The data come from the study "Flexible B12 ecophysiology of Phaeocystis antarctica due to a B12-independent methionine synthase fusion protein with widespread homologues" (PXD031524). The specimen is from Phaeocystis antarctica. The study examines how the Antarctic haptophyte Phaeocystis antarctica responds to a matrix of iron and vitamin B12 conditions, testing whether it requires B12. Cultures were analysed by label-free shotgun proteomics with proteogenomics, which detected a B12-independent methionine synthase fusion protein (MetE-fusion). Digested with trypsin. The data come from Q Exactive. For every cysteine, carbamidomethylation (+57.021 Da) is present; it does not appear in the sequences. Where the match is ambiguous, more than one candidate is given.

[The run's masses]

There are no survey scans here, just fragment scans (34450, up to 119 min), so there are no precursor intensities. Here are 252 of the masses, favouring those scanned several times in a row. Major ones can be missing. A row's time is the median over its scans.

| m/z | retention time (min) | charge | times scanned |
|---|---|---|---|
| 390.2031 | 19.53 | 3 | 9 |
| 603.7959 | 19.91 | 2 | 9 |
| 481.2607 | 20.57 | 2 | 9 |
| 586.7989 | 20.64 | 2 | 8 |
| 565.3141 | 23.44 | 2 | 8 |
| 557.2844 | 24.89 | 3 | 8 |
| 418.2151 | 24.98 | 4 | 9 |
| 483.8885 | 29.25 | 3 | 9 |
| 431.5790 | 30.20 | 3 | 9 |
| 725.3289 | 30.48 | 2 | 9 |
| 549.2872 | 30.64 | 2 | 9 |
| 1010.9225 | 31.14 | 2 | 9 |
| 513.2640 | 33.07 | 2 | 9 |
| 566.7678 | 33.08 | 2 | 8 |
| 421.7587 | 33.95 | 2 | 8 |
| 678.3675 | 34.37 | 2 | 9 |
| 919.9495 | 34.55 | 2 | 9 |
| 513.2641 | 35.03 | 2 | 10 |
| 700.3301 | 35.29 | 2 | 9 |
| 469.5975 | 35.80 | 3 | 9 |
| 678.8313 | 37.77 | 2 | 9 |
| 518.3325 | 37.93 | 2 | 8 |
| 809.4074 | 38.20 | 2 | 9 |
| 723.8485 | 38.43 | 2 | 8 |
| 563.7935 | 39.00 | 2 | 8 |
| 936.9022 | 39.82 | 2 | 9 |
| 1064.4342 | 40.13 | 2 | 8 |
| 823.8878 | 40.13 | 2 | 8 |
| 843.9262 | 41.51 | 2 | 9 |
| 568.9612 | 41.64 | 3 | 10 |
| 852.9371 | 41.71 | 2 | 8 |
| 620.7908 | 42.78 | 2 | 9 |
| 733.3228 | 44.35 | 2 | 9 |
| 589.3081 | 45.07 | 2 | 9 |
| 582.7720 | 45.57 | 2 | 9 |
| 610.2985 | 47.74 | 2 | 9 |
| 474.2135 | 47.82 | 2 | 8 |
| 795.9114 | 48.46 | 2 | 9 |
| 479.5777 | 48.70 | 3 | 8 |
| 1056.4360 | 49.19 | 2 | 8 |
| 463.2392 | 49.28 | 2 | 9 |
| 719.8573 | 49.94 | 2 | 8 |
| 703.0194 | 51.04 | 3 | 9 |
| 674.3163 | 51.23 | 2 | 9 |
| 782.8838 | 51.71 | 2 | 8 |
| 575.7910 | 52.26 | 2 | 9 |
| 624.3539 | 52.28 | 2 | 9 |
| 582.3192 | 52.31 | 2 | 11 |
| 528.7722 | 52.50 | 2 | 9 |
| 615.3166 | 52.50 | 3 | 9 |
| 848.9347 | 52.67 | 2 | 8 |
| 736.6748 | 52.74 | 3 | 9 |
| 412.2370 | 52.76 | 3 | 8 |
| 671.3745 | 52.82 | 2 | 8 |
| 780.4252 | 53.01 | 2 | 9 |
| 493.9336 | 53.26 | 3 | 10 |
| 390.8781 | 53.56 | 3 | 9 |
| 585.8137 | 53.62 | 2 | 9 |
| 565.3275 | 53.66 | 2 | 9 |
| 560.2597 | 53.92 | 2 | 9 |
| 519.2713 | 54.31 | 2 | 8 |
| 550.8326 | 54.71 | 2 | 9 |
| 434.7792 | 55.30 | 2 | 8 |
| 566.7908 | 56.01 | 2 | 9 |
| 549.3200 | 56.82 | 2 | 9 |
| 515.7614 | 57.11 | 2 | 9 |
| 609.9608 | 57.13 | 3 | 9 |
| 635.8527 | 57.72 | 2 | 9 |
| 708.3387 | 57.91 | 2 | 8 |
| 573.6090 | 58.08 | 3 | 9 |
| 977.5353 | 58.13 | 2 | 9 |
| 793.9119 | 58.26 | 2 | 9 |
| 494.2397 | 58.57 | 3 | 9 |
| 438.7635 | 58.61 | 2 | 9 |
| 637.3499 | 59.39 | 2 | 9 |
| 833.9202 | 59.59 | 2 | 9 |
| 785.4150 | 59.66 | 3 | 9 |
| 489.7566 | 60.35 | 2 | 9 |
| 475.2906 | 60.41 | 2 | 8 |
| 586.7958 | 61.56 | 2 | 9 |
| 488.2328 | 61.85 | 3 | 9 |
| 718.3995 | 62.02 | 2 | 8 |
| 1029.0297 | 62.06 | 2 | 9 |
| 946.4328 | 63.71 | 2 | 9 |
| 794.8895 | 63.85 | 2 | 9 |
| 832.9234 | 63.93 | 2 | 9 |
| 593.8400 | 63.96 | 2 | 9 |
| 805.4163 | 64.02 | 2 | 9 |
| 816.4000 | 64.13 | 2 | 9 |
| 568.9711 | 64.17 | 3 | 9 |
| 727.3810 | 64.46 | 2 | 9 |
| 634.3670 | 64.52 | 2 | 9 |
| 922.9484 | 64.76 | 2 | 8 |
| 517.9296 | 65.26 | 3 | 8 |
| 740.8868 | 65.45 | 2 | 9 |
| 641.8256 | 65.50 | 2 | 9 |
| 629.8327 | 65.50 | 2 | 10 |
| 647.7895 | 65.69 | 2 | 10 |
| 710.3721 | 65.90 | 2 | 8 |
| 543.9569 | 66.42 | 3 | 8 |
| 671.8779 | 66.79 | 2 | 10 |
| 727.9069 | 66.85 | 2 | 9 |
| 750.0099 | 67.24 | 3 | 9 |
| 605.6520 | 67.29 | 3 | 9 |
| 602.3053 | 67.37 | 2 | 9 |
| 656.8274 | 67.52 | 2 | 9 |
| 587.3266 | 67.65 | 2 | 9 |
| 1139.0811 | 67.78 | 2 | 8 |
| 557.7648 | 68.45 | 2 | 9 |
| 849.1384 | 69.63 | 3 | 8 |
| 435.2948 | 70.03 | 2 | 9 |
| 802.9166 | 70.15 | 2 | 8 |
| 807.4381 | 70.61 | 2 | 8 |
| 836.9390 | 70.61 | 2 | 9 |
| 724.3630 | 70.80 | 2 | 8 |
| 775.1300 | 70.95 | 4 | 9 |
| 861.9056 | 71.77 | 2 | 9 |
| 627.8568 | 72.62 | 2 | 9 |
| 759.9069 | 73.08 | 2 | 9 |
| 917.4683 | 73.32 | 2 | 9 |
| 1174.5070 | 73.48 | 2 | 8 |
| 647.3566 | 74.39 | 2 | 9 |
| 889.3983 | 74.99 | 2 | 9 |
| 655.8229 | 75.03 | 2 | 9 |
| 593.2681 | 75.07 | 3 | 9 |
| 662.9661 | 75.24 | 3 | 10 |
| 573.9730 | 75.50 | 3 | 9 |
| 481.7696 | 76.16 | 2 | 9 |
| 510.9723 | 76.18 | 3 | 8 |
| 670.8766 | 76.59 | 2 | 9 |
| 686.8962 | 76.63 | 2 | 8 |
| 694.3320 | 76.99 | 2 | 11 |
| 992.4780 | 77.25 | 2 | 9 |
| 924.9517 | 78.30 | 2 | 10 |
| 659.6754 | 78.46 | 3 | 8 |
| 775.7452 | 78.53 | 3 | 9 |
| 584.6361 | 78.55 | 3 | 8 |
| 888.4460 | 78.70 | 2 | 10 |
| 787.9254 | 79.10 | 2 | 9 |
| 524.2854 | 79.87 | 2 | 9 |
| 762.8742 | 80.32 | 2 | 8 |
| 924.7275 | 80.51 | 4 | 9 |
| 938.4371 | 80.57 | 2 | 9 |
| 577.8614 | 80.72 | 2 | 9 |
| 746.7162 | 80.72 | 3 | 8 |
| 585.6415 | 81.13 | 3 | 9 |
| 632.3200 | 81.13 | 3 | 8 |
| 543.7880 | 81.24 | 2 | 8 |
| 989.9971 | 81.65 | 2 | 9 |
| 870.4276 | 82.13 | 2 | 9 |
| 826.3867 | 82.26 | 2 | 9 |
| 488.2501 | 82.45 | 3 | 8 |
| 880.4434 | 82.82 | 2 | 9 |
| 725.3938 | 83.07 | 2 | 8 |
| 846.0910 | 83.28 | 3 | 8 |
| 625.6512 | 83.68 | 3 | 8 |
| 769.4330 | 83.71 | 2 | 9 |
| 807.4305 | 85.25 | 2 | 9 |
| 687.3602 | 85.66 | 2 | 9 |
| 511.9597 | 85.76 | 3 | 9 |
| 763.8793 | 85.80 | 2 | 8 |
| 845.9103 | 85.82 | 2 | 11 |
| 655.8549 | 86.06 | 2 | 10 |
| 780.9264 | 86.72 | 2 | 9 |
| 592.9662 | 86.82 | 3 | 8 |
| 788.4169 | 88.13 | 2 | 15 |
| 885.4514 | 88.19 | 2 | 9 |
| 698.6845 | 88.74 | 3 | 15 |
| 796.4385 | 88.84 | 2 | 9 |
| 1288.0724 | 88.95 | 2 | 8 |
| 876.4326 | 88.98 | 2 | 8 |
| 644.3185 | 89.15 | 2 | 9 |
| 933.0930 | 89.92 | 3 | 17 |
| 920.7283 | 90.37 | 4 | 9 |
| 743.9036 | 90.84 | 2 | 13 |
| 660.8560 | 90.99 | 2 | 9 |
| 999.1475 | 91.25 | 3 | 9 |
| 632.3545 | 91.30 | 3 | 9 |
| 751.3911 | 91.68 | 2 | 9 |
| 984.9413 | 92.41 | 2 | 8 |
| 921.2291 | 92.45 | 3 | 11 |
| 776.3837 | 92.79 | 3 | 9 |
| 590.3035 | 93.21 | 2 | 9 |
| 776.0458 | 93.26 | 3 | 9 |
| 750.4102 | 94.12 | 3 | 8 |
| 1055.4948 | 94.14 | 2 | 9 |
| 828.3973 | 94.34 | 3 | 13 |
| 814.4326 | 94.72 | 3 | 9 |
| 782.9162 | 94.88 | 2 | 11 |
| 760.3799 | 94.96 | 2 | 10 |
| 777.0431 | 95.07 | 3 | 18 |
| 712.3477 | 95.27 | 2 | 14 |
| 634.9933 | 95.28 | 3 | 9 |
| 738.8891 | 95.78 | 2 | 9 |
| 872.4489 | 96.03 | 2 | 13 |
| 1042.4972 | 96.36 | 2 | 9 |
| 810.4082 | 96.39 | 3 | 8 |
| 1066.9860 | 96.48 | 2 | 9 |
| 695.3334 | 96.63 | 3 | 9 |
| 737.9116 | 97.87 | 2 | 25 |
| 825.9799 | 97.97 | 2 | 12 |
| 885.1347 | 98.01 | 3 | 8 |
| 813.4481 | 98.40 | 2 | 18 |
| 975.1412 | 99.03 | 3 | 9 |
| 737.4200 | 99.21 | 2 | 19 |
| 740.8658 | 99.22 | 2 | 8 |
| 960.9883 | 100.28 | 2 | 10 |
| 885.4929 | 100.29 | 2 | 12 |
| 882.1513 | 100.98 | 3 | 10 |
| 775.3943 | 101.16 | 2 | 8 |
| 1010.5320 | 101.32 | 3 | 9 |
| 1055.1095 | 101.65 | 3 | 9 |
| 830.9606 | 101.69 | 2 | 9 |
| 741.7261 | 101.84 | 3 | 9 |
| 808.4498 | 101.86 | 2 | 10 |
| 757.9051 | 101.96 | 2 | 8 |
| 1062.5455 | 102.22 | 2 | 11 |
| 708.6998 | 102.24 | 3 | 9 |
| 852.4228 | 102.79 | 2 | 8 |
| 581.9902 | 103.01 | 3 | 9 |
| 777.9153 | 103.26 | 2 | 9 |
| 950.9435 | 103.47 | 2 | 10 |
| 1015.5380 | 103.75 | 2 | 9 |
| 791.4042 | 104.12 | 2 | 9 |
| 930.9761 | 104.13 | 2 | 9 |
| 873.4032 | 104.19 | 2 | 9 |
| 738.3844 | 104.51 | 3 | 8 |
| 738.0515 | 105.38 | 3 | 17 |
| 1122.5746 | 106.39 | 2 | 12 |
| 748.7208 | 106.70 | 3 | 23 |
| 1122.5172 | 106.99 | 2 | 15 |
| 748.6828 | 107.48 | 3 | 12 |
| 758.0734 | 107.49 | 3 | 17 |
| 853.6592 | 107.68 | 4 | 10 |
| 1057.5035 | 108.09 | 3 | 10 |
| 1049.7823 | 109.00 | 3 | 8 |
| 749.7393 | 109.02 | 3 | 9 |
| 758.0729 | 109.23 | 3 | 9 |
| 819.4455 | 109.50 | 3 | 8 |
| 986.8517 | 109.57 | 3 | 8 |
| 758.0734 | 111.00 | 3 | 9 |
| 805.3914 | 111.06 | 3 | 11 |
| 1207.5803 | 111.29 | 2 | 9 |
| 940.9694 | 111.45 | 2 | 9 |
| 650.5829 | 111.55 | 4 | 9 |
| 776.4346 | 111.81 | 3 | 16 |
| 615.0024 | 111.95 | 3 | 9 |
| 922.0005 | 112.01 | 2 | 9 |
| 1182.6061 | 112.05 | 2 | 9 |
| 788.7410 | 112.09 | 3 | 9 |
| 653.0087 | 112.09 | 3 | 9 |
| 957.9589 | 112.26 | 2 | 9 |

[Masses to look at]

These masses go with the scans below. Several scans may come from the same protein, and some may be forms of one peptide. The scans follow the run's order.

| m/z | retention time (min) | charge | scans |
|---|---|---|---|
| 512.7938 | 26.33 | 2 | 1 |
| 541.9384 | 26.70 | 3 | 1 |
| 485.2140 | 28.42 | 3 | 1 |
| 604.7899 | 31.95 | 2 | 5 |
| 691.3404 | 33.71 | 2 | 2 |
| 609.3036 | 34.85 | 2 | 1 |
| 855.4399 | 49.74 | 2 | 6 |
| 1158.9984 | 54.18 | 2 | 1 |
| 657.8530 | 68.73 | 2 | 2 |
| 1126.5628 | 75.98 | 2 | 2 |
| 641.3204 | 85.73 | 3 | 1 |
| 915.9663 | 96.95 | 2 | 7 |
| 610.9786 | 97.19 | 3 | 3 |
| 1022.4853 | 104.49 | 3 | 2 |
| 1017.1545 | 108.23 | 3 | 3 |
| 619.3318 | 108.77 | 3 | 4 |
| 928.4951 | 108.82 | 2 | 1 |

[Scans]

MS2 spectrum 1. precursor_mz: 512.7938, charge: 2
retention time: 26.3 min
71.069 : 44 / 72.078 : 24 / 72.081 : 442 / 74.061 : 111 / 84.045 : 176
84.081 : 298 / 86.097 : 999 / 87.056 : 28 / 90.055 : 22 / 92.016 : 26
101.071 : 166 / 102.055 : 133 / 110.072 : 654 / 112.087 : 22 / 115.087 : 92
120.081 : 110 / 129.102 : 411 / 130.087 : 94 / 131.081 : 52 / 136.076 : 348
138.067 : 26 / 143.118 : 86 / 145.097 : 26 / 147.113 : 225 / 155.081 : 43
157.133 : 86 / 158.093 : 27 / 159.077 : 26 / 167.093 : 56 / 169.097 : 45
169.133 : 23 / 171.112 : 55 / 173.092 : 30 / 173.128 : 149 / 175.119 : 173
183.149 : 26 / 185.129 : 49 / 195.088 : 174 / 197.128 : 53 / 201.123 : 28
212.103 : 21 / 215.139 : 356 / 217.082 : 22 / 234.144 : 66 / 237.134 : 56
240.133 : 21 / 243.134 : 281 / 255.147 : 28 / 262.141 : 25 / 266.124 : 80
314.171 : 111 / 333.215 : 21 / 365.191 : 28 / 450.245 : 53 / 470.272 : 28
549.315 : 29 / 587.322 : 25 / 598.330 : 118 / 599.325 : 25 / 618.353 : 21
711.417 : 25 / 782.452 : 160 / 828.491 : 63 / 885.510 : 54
Peak identities: y1+ at 147.113, y2+ at 234.144, y3+ at 333.215, y4+ at 470.272, y6+ at 598.330, y7+ at 711.417, y8+ at 782.452, b2+ at 243.134, b3+ at 314.171, y1-H2O+ at 129.102, y1-NH3+ at 130.087, a2+ at 215.139, int. LG-CO at 143.118, int. AL-CO at 157.133, int. LG at 171.112, int. AL at 185.129, int. HV at 237.134, int. GAH at 266.124, int. GAHV at 365.191, imm. V at 72.081, imm. E-H2O at 84.045, imm. K-NH3 at 84.081, imm. L/I at 86.097, imm. E at 102.055, imm. H at 110.072
Top hit: LEALGAHVSK, 99%

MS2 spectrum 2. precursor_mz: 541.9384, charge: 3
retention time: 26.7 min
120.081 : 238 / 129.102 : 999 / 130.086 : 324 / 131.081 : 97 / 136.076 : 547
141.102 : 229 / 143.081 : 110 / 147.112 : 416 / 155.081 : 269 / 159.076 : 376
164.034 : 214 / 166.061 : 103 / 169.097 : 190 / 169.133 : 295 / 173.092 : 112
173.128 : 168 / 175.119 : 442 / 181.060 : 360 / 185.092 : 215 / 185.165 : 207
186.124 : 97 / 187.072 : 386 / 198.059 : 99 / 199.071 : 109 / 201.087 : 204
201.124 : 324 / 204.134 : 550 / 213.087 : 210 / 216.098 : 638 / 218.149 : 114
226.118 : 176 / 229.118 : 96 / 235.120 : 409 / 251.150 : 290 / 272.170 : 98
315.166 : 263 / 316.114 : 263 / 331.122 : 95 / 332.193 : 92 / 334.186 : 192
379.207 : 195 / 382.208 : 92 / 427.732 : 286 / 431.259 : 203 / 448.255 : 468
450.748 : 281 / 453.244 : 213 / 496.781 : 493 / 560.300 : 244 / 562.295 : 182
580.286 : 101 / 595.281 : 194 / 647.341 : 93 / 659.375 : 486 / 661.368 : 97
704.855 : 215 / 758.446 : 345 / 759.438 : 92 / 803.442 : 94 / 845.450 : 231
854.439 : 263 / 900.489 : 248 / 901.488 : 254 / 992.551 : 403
Peak identities: y1+ at 147.112, y2+ at 204.134, y3+ at 332.193, y4+ at 431.259, y5+ at 560.300, y6+ at 659.375, y7+ at 758.446, y8++ at 448.255, y9+ at 992.551, y9++ at 496.781, y12++ at 647.341, y13++ at 704.855, b2+ at 216.098, b3+ at 331.122, y1-H2O+ at 129.102, y1-NH3+ at 130.086, y2-H2O+ at 186.124, y3-NH3+ at 315.166, b2-NH3+ at 199.071, int. DAE at 316.114, int. PHV at 334.186, int. PHVVE at 562.295, int. PHVVEV at 661.368
Top hit: SQDAETPHVVEVQGK, 99%

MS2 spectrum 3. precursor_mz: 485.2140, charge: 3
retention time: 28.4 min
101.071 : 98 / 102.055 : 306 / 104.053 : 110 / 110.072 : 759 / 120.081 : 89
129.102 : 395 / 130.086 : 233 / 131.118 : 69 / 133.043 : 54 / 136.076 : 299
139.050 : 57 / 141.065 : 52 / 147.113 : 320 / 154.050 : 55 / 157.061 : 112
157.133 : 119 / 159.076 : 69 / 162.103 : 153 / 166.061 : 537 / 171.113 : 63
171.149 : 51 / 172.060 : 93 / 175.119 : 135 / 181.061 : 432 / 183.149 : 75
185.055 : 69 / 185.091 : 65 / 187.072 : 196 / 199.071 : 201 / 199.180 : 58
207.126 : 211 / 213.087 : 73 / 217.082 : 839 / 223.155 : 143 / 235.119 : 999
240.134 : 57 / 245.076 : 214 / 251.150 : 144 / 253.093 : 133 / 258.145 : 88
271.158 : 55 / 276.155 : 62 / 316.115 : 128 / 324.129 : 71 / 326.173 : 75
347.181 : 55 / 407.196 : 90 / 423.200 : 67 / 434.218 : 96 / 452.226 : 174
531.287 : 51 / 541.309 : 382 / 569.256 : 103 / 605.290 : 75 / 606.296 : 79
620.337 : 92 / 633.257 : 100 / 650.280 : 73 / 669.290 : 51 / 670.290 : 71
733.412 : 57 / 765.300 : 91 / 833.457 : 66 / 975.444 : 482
Peak identities: y1+ at 147.113, y2+ at 276.155, y3+ at 407.196, y5+ at 650.280, y6+ at 765.300, y8+ at 975.444, b2+ at 245.076, y1-H2O+ at 129.102, y1-NH3+ at 130.086, y2-H2O+ at 258.145, y5-NH3+ at 633.257, a2+ at 217.082, int. PLD at 326.173, int. PLDQD at 569.256, imm. Q at 101.071, imm. E at 102.055, imm. M at 104.053, imm. H at 110.072
Top hit: DEPHPLDQDMEK, 99%

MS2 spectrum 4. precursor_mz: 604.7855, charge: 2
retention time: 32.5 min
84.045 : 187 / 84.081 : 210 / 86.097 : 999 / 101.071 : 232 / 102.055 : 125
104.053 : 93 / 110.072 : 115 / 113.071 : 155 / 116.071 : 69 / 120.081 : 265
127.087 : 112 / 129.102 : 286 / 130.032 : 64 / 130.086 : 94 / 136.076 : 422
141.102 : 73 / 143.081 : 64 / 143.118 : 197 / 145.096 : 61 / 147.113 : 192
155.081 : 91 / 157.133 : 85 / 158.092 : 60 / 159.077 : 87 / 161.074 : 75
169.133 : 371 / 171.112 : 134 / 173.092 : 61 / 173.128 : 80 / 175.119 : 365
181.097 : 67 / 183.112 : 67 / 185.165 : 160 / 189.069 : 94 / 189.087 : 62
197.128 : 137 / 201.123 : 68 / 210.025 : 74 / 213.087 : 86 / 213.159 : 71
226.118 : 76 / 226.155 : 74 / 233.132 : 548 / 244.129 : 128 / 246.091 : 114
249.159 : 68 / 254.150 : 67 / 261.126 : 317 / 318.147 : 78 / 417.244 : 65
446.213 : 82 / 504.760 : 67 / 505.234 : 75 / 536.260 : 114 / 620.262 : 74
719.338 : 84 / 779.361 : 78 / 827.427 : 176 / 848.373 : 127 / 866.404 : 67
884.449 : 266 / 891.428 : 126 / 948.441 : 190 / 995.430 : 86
Peak identities: y1+ at 175.119, y3+ at 417.244, y7+ at 891.428, y7++ at 446.213, y8+ at 948.441, b2+ at 261.126, b3+ at 318.147, y1-NH3+ at 158.092, y7-CH4SO+ at 827.427, y8-CH4SO+ at 884.449, b2-CH4SO+ at 197.128, b3-CH4SO+ at 254.150, a2+ at 233.132, imm. E-H2O at 84.045, imm. L/I at 86.097, imm. E at 102.055, imm. M at 104.053
Top hit: M(+15.99)LGPTM(+15.99)ELER, 90%

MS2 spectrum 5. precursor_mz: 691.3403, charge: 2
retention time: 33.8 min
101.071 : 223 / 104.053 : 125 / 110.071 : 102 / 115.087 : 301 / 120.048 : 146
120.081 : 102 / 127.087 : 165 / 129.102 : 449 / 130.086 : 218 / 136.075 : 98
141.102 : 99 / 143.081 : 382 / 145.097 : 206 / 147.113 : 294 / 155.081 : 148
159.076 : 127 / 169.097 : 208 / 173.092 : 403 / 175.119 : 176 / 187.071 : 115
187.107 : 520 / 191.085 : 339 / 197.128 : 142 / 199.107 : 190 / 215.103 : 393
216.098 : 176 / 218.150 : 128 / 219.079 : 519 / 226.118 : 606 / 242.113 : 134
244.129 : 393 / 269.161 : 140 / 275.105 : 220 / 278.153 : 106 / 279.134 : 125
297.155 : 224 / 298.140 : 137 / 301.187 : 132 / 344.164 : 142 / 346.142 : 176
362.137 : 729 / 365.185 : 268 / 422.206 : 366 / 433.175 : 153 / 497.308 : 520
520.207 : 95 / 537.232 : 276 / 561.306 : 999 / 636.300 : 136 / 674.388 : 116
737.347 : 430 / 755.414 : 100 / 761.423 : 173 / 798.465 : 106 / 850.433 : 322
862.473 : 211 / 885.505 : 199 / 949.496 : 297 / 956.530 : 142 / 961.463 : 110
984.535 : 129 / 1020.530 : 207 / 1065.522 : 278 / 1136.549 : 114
Peak identities: no assignments
Top hit: no peptide assigned

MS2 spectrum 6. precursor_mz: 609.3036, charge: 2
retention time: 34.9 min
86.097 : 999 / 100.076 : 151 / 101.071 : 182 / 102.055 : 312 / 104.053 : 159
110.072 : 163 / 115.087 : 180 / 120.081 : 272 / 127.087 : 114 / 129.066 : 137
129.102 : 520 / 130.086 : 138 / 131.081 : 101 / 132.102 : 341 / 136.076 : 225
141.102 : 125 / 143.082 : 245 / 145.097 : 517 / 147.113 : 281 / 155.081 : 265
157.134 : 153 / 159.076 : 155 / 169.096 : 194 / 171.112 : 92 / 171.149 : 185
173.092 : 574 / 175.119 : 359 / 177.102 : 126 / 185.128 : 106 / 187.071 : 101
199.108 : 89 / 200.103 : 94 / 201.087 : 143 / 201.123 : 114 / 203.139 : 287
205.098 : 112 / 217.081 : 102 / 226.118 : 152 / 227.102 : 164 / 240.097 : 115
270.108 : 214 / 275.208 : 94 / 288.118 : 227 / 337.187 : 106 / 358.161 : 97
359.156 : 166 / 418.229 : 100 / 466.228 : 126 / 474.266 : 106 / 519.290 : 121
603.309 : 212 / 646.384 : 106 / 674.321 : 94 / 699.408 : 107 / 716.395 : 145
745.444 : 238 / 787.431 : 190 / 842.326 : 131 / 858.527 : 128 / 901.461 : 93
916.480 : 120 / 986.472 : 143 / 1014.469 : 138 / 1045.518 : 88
Peak identities: y1+ at 175.119, y4+ at 474.266, y5+ at 603.309, y6+ at 716.395, y7+ at 787.431, y8+ at 916.480, y9+ at 1045.518, b2+ at 173.092, b2-H2O+ at 155.081, a2+ at 145.097, imm. L/I at 86.097, imm. E at 102.055
Top hit: TAEEAIEVAER, 99%

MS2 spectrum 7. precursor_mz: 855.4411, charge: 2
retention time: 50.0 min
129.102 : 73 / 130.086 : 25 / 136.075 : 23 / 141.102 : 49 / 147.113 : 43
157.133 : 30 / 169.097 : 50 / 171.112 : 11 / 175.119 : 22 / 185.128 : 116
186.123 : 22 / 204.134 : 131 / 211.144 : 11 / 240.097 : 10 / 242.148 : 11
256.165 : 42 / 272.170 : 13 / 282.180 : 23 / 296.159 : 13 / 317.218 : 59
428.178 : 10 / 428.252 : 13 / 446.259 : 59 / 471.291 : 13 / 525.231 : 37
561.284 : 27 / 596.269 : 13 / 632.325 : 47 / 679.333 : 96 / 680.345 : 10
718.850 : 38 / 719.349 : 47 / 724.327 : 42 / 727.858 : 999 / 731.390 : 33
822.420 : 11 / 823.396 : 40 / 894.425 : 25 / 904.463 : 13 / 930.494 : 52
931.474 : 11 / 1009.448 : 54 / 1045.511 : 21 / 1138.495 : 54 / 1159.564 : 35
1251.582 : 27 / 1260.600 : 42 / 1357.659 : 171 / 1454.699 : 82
Peak identities: y1+ at 147.113, y2+ at 204.134, y3+ at 317.218, y4+ at 446.259, y5+ at 561.284, y6+ at 632.325, y7+ at 731.390, y9+ at 930.494, y10+ at 1045.511, y11+ at 1159.564, y12+ at 1260.600, y13+ at 1357.659, y13++ at 679.333, y14+ at 1454.699, y14++ at 727.858, b2+ at 185.128, b3+ at 256.165, y1-H2O+ at 129.102, y1-NH3+ at 130.086, y2-H2O+ at 186.123, y4-H2O+ at 428.252, y14-H2O++ at 718.850, y14-NH3++ at 719.349, a2+ at 157.133, int. AP-CO at 141.102, int. AP at 169.097, int. VA at 171.112, int. PPT at 296.159, int. PTND at 428.178, int. PPTND at 525.231, int. PPTNDA at 596.269
Top hit: LAAPPTNDAQVADELGK, 99%

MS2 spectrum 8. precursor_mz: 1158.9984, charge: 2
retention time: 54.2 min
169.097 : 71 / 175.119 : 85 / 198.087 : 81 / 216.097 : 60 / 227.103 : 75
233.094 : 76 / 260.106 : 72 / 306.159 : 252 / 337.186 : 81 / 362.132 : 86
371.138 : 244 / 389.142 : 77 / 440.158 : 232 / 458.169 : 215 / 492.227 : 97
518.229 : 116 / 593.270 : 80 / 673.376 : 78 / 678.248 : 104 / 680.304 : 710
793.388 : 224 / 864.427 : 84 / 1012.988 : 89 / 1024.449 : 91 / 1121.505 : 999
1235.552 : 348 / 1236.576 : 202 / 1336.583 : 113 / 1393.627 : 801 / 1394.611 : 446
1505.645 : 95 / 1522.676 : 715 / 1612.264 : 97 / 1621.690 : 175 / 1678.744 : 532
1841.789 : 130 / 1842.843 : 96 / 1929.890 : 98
Peak identities: y1+ at 175.119, y2+ at 306.159, y4+ at 492.227, y5+ at 593.270, y6+ at 680.304, y7+ at 793.388, y8+ at 864.427, y9+ at 1024.449, y10+ at 1121.505, y11+ at 1235.552, y12+ at 1336.583, y13+ at 1393.627, y14+ at 1522.676, y16+ at 1678.744, y17+ at 1841.789, b3+ at 389.142, y14-NH3+ at 1505.645, b3-H2O+ at 371.138, b4-H2O+ at 458.169, b6-H2O+ at 678.248, a2+ at 233.094, int. QS-H2O at 198.087, int. QS at 216.097, int. MQ at 260.106
Top hit: EMQSYGVEGTNPCAISTGEMR, 99%

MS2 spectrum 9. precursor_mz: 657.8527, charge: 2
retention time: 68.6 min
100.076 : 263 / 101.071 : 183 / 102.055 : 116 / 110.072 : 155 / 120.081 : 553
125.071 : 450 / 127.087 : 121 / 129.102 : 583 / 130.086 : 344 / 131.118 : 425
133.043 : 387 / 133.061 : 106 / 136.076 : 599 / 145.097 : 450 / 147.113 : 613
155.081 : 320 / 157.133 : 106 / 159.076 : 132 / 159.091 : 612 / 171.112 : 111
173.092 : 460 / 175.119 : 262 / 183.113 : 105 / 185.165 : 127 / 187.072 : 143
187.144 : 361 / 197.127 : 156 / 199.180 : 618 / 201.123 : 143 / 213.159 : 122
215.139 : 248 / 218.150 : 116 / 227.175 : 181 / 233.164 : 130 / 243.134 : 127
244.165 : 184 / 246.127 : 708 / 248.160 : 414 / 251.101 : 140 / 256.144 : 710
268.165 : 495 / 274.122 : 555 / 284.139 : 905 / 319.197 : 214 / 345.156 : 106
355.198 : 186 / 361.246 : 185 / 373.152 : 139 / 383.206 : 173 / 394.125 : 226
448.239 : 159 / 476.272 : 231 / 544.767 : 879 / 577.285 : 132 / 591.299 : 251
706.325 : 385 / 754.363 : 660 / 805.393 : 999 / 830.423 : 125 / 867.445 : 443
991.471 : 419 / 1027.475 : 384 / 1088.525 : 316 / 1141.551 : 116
Peak identities: y1+ at 147.113, y2+ at 218.150, y3+ at 319.197, y4+ at 448.239, y5+ at 577.285, y6+ at 706.325, y7+ at 805.393, y8+ at 991.471, y9+ at 1088.525, y9++ at 544.767, b2+ at 227.175, y1-H2O+ at 129.102, y1-NH3+ at 130.086, y2-NH3+ at 201.123, y6-NH3++ at 345.156, a2+ at 199.180, int. PWV at 383.206, imm. E at 102.055, imm. W at 159.091
Top hit: LLPWVEEETAK, 99%

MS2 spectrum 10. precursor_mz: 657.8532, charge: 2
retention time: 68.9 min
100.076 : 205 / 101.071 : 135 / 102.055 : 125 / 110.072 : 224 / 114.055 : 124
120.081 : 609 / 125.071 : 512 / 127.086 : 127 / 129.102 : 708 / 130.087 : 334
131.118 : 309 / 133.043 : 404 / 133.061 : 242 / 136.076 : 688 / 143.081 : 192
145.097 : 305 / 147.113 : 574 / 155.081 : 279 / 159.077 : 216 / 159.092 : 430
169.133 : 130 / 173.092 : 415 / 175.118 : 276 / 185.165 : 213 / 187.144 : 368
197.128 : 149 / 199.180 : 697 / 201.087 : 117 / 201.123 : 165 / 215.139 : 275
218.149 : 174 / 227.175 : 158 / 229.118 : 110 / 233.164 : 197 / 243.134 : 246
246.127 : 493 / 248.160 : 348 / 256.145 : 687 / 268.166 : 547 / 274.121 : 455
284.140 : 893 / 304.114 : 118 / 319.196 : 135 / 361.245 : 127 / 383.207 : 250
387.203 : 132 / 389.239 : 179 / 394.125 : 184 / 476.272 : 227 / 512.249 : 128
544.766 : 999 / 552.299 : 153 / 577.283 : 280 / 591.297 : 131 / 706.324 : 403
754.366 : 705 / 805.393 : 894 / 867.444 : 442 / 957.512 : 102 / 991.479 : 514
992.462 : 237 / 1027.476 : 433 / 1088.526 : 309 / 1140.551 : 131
Same precursor as scan 9 and at about the same time. Recurring here: that scan's y2+, y3+, y5+, y6+, y7+, y8+, y9+ and y9++.
Peak identities: y1+ at 147.113, y2+ at 218.149, y3+ at 319.196, y5+ at 577.283, y6+ at 706.324, y7+ at 805.393, y8+ at 991.479, y9+ at 1088.526, y9++ at 544.766, b2+ at 227.175, y1-H2O+ at 129.102, y1-NH3+ at 130.087, y2-NH3+ at 201.123, a2+ at 199.180, int. PWV at 383.207, int. PWVE at 512.249, imm. E at 102.055, imm. W at 159.092
Top hit: LLPWVEEETAK, 99%

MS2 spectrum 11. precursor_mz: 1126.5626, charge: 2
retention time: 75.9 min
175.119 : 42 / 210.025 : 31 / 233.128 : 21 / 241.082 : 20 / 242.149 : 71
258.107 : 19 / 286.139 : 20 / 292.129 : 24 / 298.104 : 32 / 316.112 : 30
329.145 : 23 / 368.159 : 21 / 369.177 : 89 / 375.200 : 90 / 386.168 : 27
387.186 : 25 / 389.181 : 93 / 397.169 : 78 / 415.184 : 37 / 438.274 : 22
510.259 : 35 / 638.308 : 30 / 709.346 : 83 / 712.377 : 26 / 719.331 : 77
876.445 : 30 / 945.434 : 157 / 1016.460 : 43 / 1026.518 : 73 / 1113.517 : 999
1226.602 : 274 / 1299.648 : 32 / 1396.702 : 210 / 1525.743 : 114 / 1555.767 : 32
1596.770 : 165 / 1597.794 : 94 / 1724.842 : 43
Peak identities: y1+ at 175.119, y3+ at 375.200, y7+ at 719.331, y9+ at 945.434, y10+ at 1016.460, y11+ at 1113.517, y12+ at 1226.602, y14+ at 1396.702, y15+ at 1525.743, y16+ at 1596.770, y17+ at 1724.842, b3+ at 316.112, b4+ at 415.184, b10+ at 1026.518, b2-H2O+ at 241.082, b3-H2O+ at 298.104, b4-H2O+ at 397.169, b5-H2O+ at 510.259, b6-H2O+ at 638.308, b7-H2O+ at 709.346, a4+ at 387.186, int. LQ at 242.149, int. AEG at 258.107, int. EGV at 286.139, int. QAE at 329.145, int. QAEG at 386.168
Top hit: EEGVLQAEGLLPAPEGATDEAR, 90%

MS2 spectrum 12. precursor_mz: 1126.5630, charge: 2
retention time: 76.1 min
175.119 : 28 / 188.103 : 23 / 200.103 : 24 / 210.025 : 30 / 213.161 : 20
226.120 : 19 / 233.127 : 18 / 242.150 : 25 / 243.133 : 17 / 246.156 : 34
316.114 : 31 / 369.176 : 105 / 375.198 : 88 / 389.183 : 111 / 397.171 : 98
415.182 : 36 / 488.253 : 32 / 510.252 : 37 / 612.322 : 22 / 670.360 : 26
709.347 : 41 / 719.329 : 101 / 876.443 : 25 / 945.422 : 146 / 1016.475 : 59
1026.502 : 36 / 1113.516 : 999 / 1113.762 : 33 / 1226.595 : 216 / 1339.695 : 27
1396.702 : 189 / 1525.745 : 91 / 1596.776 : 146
Same precursor as scan 11 and at about the same time. The peaks in common include scan 11's y3+, y7+, y9+, y11+, y12+, y14+, y15+ and y16+.
Peak identities: y1+ at 175.119, y2+ at 246.156, y3+ at 375.198, y7+ at 719.329, y9+ at 945.422, y11+ at 1113.516, y12+ at 1226.595, y13+ at 1339.695, y14+ at 1396.702, y15+ at 1525.745, y16+ at 1596.776, b3+ at 316.114, b4+ at 415.182, b10+ at 1026.502, b4-H2O+ at 397.171, b5-H2O+ at 510.252, b7-H2O+ at 709.347, int. QA at 200.103, int. VL at 213.161, int. LQ at 242.150
Top hit: EEGVLQAEGLLPAPEGATDEAR, 90%

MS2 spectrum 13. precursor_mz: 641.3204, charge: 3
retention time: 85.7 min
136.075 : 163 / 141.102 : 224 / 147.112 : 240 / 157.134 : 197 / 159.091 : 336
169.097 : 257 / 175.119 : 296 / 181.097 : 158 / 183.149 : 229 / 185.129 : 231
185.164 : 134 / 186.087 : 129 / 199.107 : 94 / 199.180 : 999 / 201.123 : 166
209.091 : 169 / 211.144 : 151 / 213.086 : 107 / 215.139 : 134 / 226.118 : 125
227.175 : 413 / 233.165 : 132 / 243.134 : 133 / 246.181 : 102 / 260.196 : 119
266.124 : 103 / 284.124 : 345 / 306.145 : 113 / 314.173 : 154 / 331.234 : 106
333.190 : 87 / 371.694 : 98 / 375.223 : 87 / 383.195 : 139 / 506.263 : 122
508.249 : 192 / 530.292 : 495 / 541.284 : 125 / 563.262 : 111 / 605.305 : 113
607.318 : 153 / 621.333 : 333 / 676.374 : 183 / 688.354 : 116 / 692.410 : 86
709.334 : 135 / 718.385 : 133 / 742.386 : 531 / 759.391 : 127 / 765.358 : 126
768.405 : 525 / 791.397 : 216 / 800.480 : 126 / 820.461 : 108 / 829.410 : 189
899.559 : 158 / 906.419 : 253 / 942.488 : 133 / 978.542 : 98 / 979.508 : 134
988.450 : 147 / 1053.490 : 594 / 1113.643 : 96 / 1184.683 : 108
Peak identities: y1+ at 147.112, y2+ at 333.190, y5+ at 605.305, y6+ at 718.385, y11++ at 607.318, b6+ at 709.334, y14-NH3++ at 791.397, b2-H2O+ at 209.091, b3-H2O+ at 306.145, b5-H2O+ at 563.262, a2+ at 199.107, imm. W at 159.091
Top hit: EPPAWQPPTEALSNAWK, 90%

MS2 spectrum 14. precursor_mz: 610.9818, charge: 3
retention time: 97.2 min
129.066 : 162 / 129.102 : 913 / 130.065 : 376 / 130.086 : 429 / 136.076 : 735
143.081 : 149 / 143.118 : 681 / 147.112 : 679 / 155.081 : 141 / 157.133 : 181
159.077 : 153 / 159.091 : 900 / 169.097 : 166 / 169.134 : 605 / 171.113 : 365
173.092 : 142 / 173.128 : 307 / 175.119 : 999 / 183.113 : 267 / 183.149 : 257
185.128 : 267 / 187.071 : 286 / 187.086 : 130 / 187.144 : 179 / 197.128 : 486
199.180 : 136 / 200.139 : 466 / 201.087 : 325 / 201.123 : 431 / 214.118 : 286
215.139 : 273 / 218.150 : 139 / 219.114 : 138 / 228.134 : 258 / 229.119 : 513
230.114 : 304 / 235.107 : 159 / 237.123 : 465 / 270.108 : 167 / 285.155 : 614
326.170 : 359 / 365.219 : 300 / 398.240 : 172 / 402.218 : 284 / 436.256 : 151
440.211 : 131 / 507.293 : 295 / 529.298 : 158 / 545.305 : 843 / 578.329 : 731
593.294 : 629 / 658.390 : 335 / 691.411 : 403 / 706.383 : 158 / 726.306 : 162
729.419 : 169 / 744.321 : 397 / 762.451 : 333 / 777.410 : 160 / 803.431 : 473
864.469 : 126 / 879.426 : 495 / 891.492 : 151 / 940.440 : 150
Peak identities: y1+ at 147.112, y2+ at 218.150, y3+ at 365.219, y3++ at 183.113, y4+ at 436.256, y5+ at 507.293, y6+ at 578.329, y7+ at 691.411, y8+ at 762.451, y9+ at 891.492, b2+ at 129.066, b9+ at 744.321, b11+ at 940.440, y1-H2O+ at 129.102, y1-NH3+ at 130.086, y2-H2O+ at 200.139, y2-NH3+ at 201.123, b9-H2O+ at 726.306, int. AAA at 214.118, int. PGD at 270.108, int. PVE at 326.170
Top hit: AGSSPGDTAPVEALAAAFAK, 99%

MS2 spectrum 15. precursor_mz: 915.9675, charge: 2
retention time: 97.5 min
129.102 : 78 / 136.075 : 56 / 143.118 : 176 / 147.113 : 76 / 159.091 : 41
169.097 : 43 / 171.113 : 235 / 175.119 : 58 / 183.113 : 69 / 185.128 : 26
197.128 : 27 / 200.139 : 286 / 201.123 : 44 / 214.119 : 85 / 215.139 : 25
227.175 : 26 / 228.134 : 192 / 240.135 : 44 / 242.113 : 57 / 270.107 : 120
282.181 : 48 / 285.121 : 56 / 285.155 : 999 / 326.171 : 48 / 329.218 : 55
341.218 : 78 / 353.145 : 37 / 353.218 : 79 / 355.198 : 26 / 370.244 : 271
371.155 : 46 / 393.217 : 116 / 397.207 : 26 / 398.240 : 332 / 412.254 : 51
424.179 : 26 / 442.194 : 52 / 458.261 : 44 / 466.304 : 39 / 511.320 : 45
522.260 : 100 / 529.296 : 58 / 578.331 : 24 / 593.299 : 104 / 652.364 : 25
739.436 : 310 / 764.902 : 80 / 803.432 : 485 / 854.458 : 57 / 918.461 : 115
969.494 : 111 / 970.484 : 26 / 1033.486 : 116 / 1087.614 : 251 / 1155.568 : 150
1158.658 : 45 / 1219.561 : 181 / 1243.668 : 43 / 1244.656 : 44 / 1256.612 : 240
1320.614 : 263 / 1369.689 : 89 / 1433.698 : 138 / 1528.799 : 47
Peak identities: y1+ at 147.113, y6+ at 578.331, y11+ at 1087.614, y12+ at 1158.658, y16+ at 1528.799, y16++ at 764.902, y1-H2O+ at 129.102, y2-H2O+ at 200.139, y2-NH3+ at 201.123, b4-H2O+ at 285.121
Top hit: AGSSPGDTAPVEALAAAFAK, 90%

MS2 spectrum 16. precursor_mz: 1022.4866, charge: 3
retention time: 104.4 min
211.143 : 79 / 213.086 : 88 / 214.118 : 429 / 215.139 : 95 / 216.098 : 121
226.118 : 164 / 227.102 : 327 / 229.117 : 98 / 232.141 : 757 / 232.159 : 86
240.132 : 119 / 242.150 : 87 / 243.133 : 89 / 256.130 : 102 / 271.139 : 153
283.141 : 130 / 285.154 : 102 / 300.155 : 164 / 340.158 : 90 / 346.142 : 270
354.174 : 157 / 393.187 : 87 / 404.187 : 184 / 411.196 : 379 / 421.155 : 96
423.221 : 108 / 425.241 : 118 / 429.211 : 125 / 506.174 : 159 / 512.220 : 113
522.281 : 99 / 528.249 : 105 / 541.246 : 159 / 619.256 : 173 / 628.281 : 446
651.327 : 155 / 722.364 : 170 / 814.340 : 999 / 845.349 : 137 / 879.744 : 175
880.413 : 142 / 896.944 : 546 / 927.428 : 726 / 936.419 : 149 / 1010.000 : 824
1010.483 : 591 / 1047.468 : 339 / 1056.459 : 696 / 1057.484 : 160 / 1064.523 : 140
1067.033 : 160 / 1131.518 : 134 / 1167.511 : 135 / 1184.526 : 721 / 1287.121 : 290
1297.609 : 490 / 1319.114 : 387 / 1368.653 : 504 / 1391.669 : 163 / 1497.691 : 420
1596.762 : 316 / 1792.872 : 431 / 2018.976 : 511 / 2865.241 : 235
Peak identities: y2+ at 232.141, y4+ at 404.187, y5+ at 541.246, y6+ at 628.281, y8+ at 814.340, y9+ at 927.428, y10+ at 1056.459, y11+ at 1184.526, y12+ at 1297.609, y13+ at 1368.653, y14+ at 1497.691, y15+ at 1596.762, y17+ at 1792.872, y17++ at 896.944, y19+ at 2018.976, y19++ at 1010.000, y24++ at 1319.114, b3+ at 214.118, b4+ at 285.154, b6+ at 429.211, b11+ at 1047.468, y11-NH3+ at 1167.511, y24-CH4SO++ at 1287.121, b6-H2O+ at 411.196, int. LP at 211.143, int. EL-CO at 215.139, int. AGS at 216.098, int. PE at 227.102, int. VE at 229.117, int. LQ at 242.150, int. EL at 243.133, int. AAAG at 271.139, int. VEA at 300.155, int. PTM(+15.99) at 346.142, int. M(+15.99)CL at 421.155, int. PEPV at 423.221, int. EPVV at 425.241, int. PTM(+15.99)C at 506.174, int. PTM(+15.99)CL at 619.256
Top hit: AAAAGSPTM(+15.99)CLPEPVVEALQELGESHGDGR, 99%

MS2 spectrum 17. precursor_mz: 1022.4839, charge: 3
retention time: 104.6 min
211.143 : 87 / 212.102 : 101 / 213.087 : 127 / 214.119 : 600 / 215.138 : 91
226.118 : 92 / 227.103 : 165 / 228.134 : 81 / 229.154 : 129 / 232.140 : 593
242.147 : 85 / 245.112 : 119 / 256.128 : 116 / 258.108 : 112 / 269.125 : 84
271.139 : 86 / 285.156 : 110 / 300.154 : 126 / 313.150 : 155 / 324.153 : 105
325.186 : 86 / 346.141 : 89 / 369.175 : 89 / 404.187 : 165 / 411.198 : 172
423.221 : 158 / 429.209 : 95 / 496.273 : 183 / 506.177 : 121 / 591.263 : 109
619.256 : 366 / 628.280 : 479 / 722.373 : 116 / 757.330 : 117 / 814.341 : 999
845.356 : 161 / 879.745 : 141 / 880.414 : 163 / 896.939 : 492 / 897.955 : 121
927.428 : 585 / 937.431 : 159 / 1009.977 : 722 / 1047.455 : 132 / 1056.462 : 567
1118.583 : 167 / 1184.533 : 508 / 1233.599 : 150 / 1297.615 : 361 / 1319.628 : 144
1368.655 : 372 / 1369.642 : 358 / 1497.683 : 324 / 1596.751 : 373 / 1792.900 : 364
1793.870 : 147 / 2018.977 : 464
The same precursor as scan 16 and at about the same time. Recurring here: that scan's y11+, y12+, y13+, y14+, y15+, y17+, y17++ and y19+.
Peak identities: y2+ at 232.140, y4+ at 404.187, y6+ at 628.280, y7+ at 757.330, y8+ at 814.341, y9+ at 927.428, y10+ at 1056.462, y11+ at 1184.533, y12+ at 1297.615, y13+ at 1368.655, y14+ at 1497.683, y15+ at 1596.751, y17+ at 1792.900, y17++ at 896.939, y19+ at 2018.977, y19++ at 1009.977, b3+ at 214.119, b4+ at 285.156, b6+ at 429.209, b11+ at 1047.455, b6-H2O+ at 411.198, int. LP at 211.143, int. PE at 227.103, int. QE at 258.108, int. AAAG at 271.139, int. VEA at 300.154, int. AGSP at 313.150, int. PEP at 324.153, int. PTM(+15.99) at 346.141, int. PEPV at 423.221, int. PVVEA at 496.273, int. PTM(+15.99)C at 506.177, int. PTM(+15.99)CL at 619.256
Top hit: AAAAGSPTM(+15.99)CLPEPVVEALQELGESHGDGR, 99%

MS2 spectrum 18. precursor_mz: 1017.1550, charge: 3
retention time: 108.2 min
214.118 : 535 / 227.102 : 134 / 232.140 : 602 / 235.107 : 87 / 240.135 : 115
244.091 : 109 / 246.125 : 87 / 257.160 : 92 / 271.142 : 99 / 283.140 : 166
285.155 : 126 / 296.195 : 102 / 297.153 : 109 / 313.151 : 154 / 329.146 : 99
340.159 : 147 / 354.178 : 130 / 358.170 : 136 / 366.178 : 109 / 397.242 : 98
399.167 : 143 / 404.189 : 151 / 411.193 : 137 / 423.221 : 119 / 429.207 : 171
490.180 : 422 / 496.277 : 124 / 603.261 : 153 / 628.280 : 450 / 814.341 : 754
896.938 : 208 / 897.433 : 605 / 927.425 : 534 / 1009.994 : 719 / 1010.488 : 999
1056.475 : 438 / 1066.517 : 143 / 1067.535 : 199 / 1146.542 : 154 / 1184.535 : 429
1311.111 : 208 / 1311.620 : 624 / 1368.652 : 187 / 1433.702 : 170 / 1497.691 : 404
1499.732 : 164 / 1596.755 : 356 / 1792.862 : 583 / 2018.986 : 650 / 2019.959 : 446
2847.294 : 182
Compared with scan 17, this peptide measures about 15.99 Da lighter. Recurring here: that scan's y11+, y13+, y14+, y15+, y17+, y17++, y19+ and y19++.
Peak identities: y2+ at 232.140, y4+ at 404.189, y6+ at 628.280, y8+ at 814.341, y9+ at 927.425, y10+ at 1056.475, y11+ at 1184.535, y13+ at 1368.652, y14+ at 1497.691, y15+ at 1596.755, y17+ at 1792.862, y17++ at 896.938, y19+ at 2018.986, y19++ at 1009.994, y20++ at 1066.517, y21++ at 1146.542, y24++ at 1311.111, b3+ at 214.118, b4+ at 285.155, b6+ at 429.207, y8-NH3++ at 399.167, b6-H2O+ at 411.193, a4+ at 257.160, int. PE at 227.102, int. AAAG at 271.142, int. PVV at 296.195, int. AGSP at 313.151, int. PEPV at 423.221, int. PTMC at 490.180, int. PVVEA at 496.277, int. PTMCL at 603.261, y19++ iso1 at 1010.488, y24++ iso1 at 1311.620
Top hit: AAAAGSPTMCLPEPVVEALQELGESHGDGR, 99%

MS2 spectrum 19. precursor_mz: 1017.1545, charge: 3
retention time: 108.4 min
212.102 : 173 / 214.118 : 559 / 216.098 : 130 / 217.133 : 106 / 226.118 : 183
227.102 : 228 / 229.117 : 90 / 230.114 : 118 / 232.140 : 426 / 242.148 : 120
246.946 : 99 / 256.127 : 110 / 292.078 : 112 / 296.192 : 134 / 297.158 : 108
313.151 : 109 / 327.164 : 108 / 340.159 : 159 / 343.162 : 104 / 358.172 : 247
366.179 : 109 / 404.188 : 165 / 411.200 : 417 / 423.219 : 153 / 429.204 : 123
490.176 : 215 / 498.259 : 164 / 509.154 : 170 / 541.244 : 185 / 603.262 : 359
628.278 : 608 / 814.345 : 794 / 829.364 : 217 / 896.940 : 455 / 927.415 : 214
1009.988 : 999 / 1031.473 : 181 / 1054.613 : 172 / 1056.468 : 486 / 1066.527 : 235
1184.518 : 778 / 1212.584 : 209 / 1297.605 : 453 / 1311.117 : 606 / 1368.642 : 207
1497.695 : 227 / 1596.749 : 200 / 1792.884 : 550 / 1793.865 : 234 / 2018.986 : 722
Same precursor as scan 18 and at about the same time. Shared peaks include scan 18's y14+, y15+, y17+, y17++, y19+, y19++, y20++ and y24++.
Peak identities: y2+ at 232.140, y4+ at 404.188, y5+ at 541.244, y6+ at 628.278, y8+ at 814.345, y9+ at 927.415, y10+ at 1056.468, y11+ at 1184.518, y12+ at 1297.605, y13+ at 1368.642, y14+ at 1497.695, y15+ at 1596.749, y17+ at 1792.884, y17++ at 896.940, y19+ at 2018.986, y19++ at 1009.988, y20++ at 1066.527, y24++ at 1311.117, b3+ at 214.118, b6+ at 429.204, b11+ at 1031.473, b6-H2O+ at 411.200, int. AGS at 216.098, int. PE at 227.102, int. VE at 229.117, int. LQ at 242.148, int. MC at 292.078, int. AGSP at 313.151, int. GSPT at 343.162, int. PEPV at 423.219, int. PTMC at 490.176, int. PTMCL at 603.262
Top hit: AAAAGSPTMCLPEPVVEALQELGESHGDGR, 99%

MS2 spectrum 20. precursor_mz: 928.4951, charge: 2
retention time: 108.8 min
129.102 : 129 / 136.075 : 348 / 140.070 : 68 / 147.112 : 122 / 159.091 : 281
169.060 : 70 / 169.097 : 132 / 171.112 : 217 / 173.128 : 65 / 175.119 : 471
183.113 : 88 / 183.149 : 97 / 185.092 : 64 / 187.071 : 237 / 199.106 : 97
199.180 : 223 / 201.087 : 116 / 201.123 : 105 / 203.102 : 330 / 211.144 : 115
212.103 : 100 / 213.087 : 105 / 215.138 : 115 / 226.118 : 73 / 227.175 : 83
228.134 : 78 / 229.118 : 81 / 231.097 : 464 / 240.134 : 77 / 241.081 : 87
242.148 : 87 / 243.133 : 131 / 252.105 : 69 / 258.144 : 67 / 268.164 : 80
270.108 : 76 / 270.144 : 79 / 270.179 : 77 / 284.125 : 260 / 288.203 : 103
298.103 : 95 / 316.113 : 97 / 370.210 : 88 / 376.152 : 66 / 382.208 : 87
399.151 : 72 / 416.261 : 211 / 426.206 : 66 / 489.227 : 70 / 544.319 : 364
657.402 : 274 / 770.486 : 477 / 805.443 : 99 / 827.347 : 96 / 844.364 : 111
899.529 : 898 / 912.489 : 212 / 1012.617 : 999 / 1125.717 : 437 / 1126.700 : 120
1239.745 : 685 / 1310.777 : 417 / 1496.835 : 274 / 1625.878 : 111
Peak identities: y1+ at 175.119, y2+ at 288.203, y3+ at 416.261, y4+ at 544.319, y5+ at 657.402, y6+ at 770.486, y7+ at 899.529, y8+ at 1012.617, y10+ at 1239.745, y11+ at 1310.777, y13+ at 1496.835, y14+ at 1625.878, b2+ at 231.097, b8+ at 844.364, b2-H2O+ at 213.087, b4-H2O+ at 399.151, b8-NH3+ at 827.347, a2+ at 203.102, int. EG-H2O at 169.060, int. EG at 187.071, int. LL-CO at 199.180, int. EA at 201.087, int. LE-CO at 215.138, int. LL at 227.175, int. NL at 228.134, int. LQ at 242.148, int. LE at 243.133, int. EEG-H2O at 298.103, int. EEG at 316.113, int. LQQ at 370.210
Top hit: TEEGEANLLELLQQLR, 99%

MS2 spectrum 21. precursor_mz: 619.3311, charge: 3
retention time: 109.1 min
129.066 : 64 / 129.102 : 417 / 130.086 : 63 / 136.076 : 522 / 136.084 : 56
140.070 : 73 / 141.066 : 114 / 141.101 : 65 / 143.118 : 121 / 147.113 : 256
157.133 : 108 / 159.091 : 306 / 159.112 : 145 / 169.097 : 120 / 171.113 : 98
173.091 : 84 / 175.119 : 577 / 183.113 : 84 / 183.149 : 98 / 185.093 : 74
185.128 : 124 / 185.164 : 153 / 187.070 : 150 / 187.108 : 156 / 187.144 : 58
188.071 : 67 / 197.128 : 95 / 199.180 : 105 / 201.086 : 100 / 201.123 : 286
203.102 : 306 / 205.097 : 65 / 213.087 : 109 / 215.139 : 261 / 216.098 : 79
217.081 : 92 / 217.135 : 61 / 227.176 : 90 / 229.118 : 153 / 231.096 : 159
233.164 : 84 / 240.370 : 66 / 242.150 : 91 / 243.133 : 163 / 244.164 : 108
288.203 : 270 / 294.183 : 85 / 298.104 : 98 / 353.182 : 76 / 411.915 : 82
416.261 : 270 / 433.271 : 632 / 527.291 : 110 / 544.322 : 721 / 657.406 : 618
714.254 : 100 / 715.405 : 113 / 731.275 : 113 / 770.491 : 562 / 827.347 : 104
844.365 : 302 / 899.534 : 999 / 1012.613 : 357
The same neutral mass as scan 20, in a different charge state and at about the same time. Shared peaks include scan 20's y1+, y2+, y3+, y4+, y5+, y6+, y7+ and y8+.
Peak identities: y1+ at 175.119, y2+ at 288.203, y3+ at 416.261, y4+ at 544.322, y5+ at 657.406, y6+ at 770.491, y7+ at 899.534, y8+ at 1012.613, b2+ at 231.096, b7+ at 731.275, b8+ at 844.365, y4-NH3+ at 527.291, b2-H2O+ at 213.087, b7-NH3+ at 714.254, b8-NH3+ at 827.347, a2+ at 203.102, int. EA-CO at 173.091, int. EG at 187.070, int. LL-CO at 199.180, int. EA at 201.086, int. LE-CO at 215.139, int. LL at 227.176, int. LQ at 242.150, int. LE at 243.133
Top hit: TEEGEANLLELLQQLR, 99%

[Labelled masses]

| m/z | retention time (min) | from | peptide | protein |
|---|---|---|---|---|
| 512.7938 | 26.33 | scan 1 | LEALGAHVSK | Uncharacterized protein (A0A7S0I0U9) |
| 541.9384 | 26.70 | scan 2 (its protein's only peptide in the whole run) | SQDAETPHVVEVQGK | cGMP-dependent protein kinase (A0A7S0EKD2) (rests on one peptide) |
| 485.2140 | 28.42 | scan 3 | DEPHPLDQDMEK | Uncharacterized protein (A0A7S0I0U9) |
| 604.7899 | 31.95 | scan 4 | M(+15.99)LGPTM(+15.99)ELER | Uncharacterized protein (A0A7S0I0U9) |
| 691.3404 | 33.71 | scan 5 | not assigned | - |
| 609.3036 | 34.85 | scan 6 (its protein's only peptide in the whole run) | TAEEAIEVAER | Biotin carboxylation domain-containing protein (A0A7S0EYS2) (rests on one peptide) |
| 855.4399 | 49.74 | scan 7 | LAAPPTNDAQVADELGK | Uncharacterized protein (A0A7S0I0U9) |
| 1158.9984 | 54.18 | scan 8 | EMQSYGVEGTNPCAISTGEMR | Uncharacterized protein (A0A7S0I0U9) |
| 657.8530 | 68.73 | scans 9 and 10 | LLPWVEEETAK | Uncharacterized protein (A0A7S0I0U9) |
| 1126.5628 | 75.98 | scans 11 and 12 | EEGVLQAEGLLPAPEGATDEAR | Uncharacterized protein (A0A7S0I0U9) |
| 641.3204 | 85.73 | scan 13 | EPPAWQPPTEALSNAWK | Uncharacterized protein (A0A7S0I0U9) |
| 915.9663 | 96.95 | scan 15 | AGSSPGDTAPVEALAAAFAK | Uncharacterized protein (A0A7S0I0U9) |
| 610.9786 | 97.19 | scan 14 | AGSSPGDTAPVEALAAAFAK | Uncharacterized protein (A0A7S0I0U9) |
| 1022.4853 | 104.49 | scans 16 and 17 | AAAAGSPTM(+15.99)CLPEPVVEALQELGESHGDGR | Uncharacterized protein (A0A7S0I0U9) |
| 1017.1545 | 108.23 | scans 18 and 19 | AAAAGSPTMCLPEPVVEALQELGESHGDGR | Uncharacterized protein (A0A7S0I0U9) |
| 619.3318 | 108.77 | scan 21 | TEEGEANLLELLQQLR | Uncharacterized protein (A0A7S0I0U9) |
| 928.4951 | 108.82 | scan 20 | TEEGEANLLELLQQLR | Uncharacterized protein (A0A7S0I0U9) |

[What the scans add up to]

- Scans 1, 3, 4, 7, 8, 9, 10, 11, 12, 13, 14, 15, 16, 17, 18, 19, 20 and 21: 11 peptides of Uncharacterized protein (PANT1444_LOCUS19102, A0A7S0I0U9). These scans cover residues 55-66, 182-198, 270-280, 285-301, 336-355, 374-383, 438-447, 532-553, 653-673, 688-717 and 835-850 of its 1040 residues.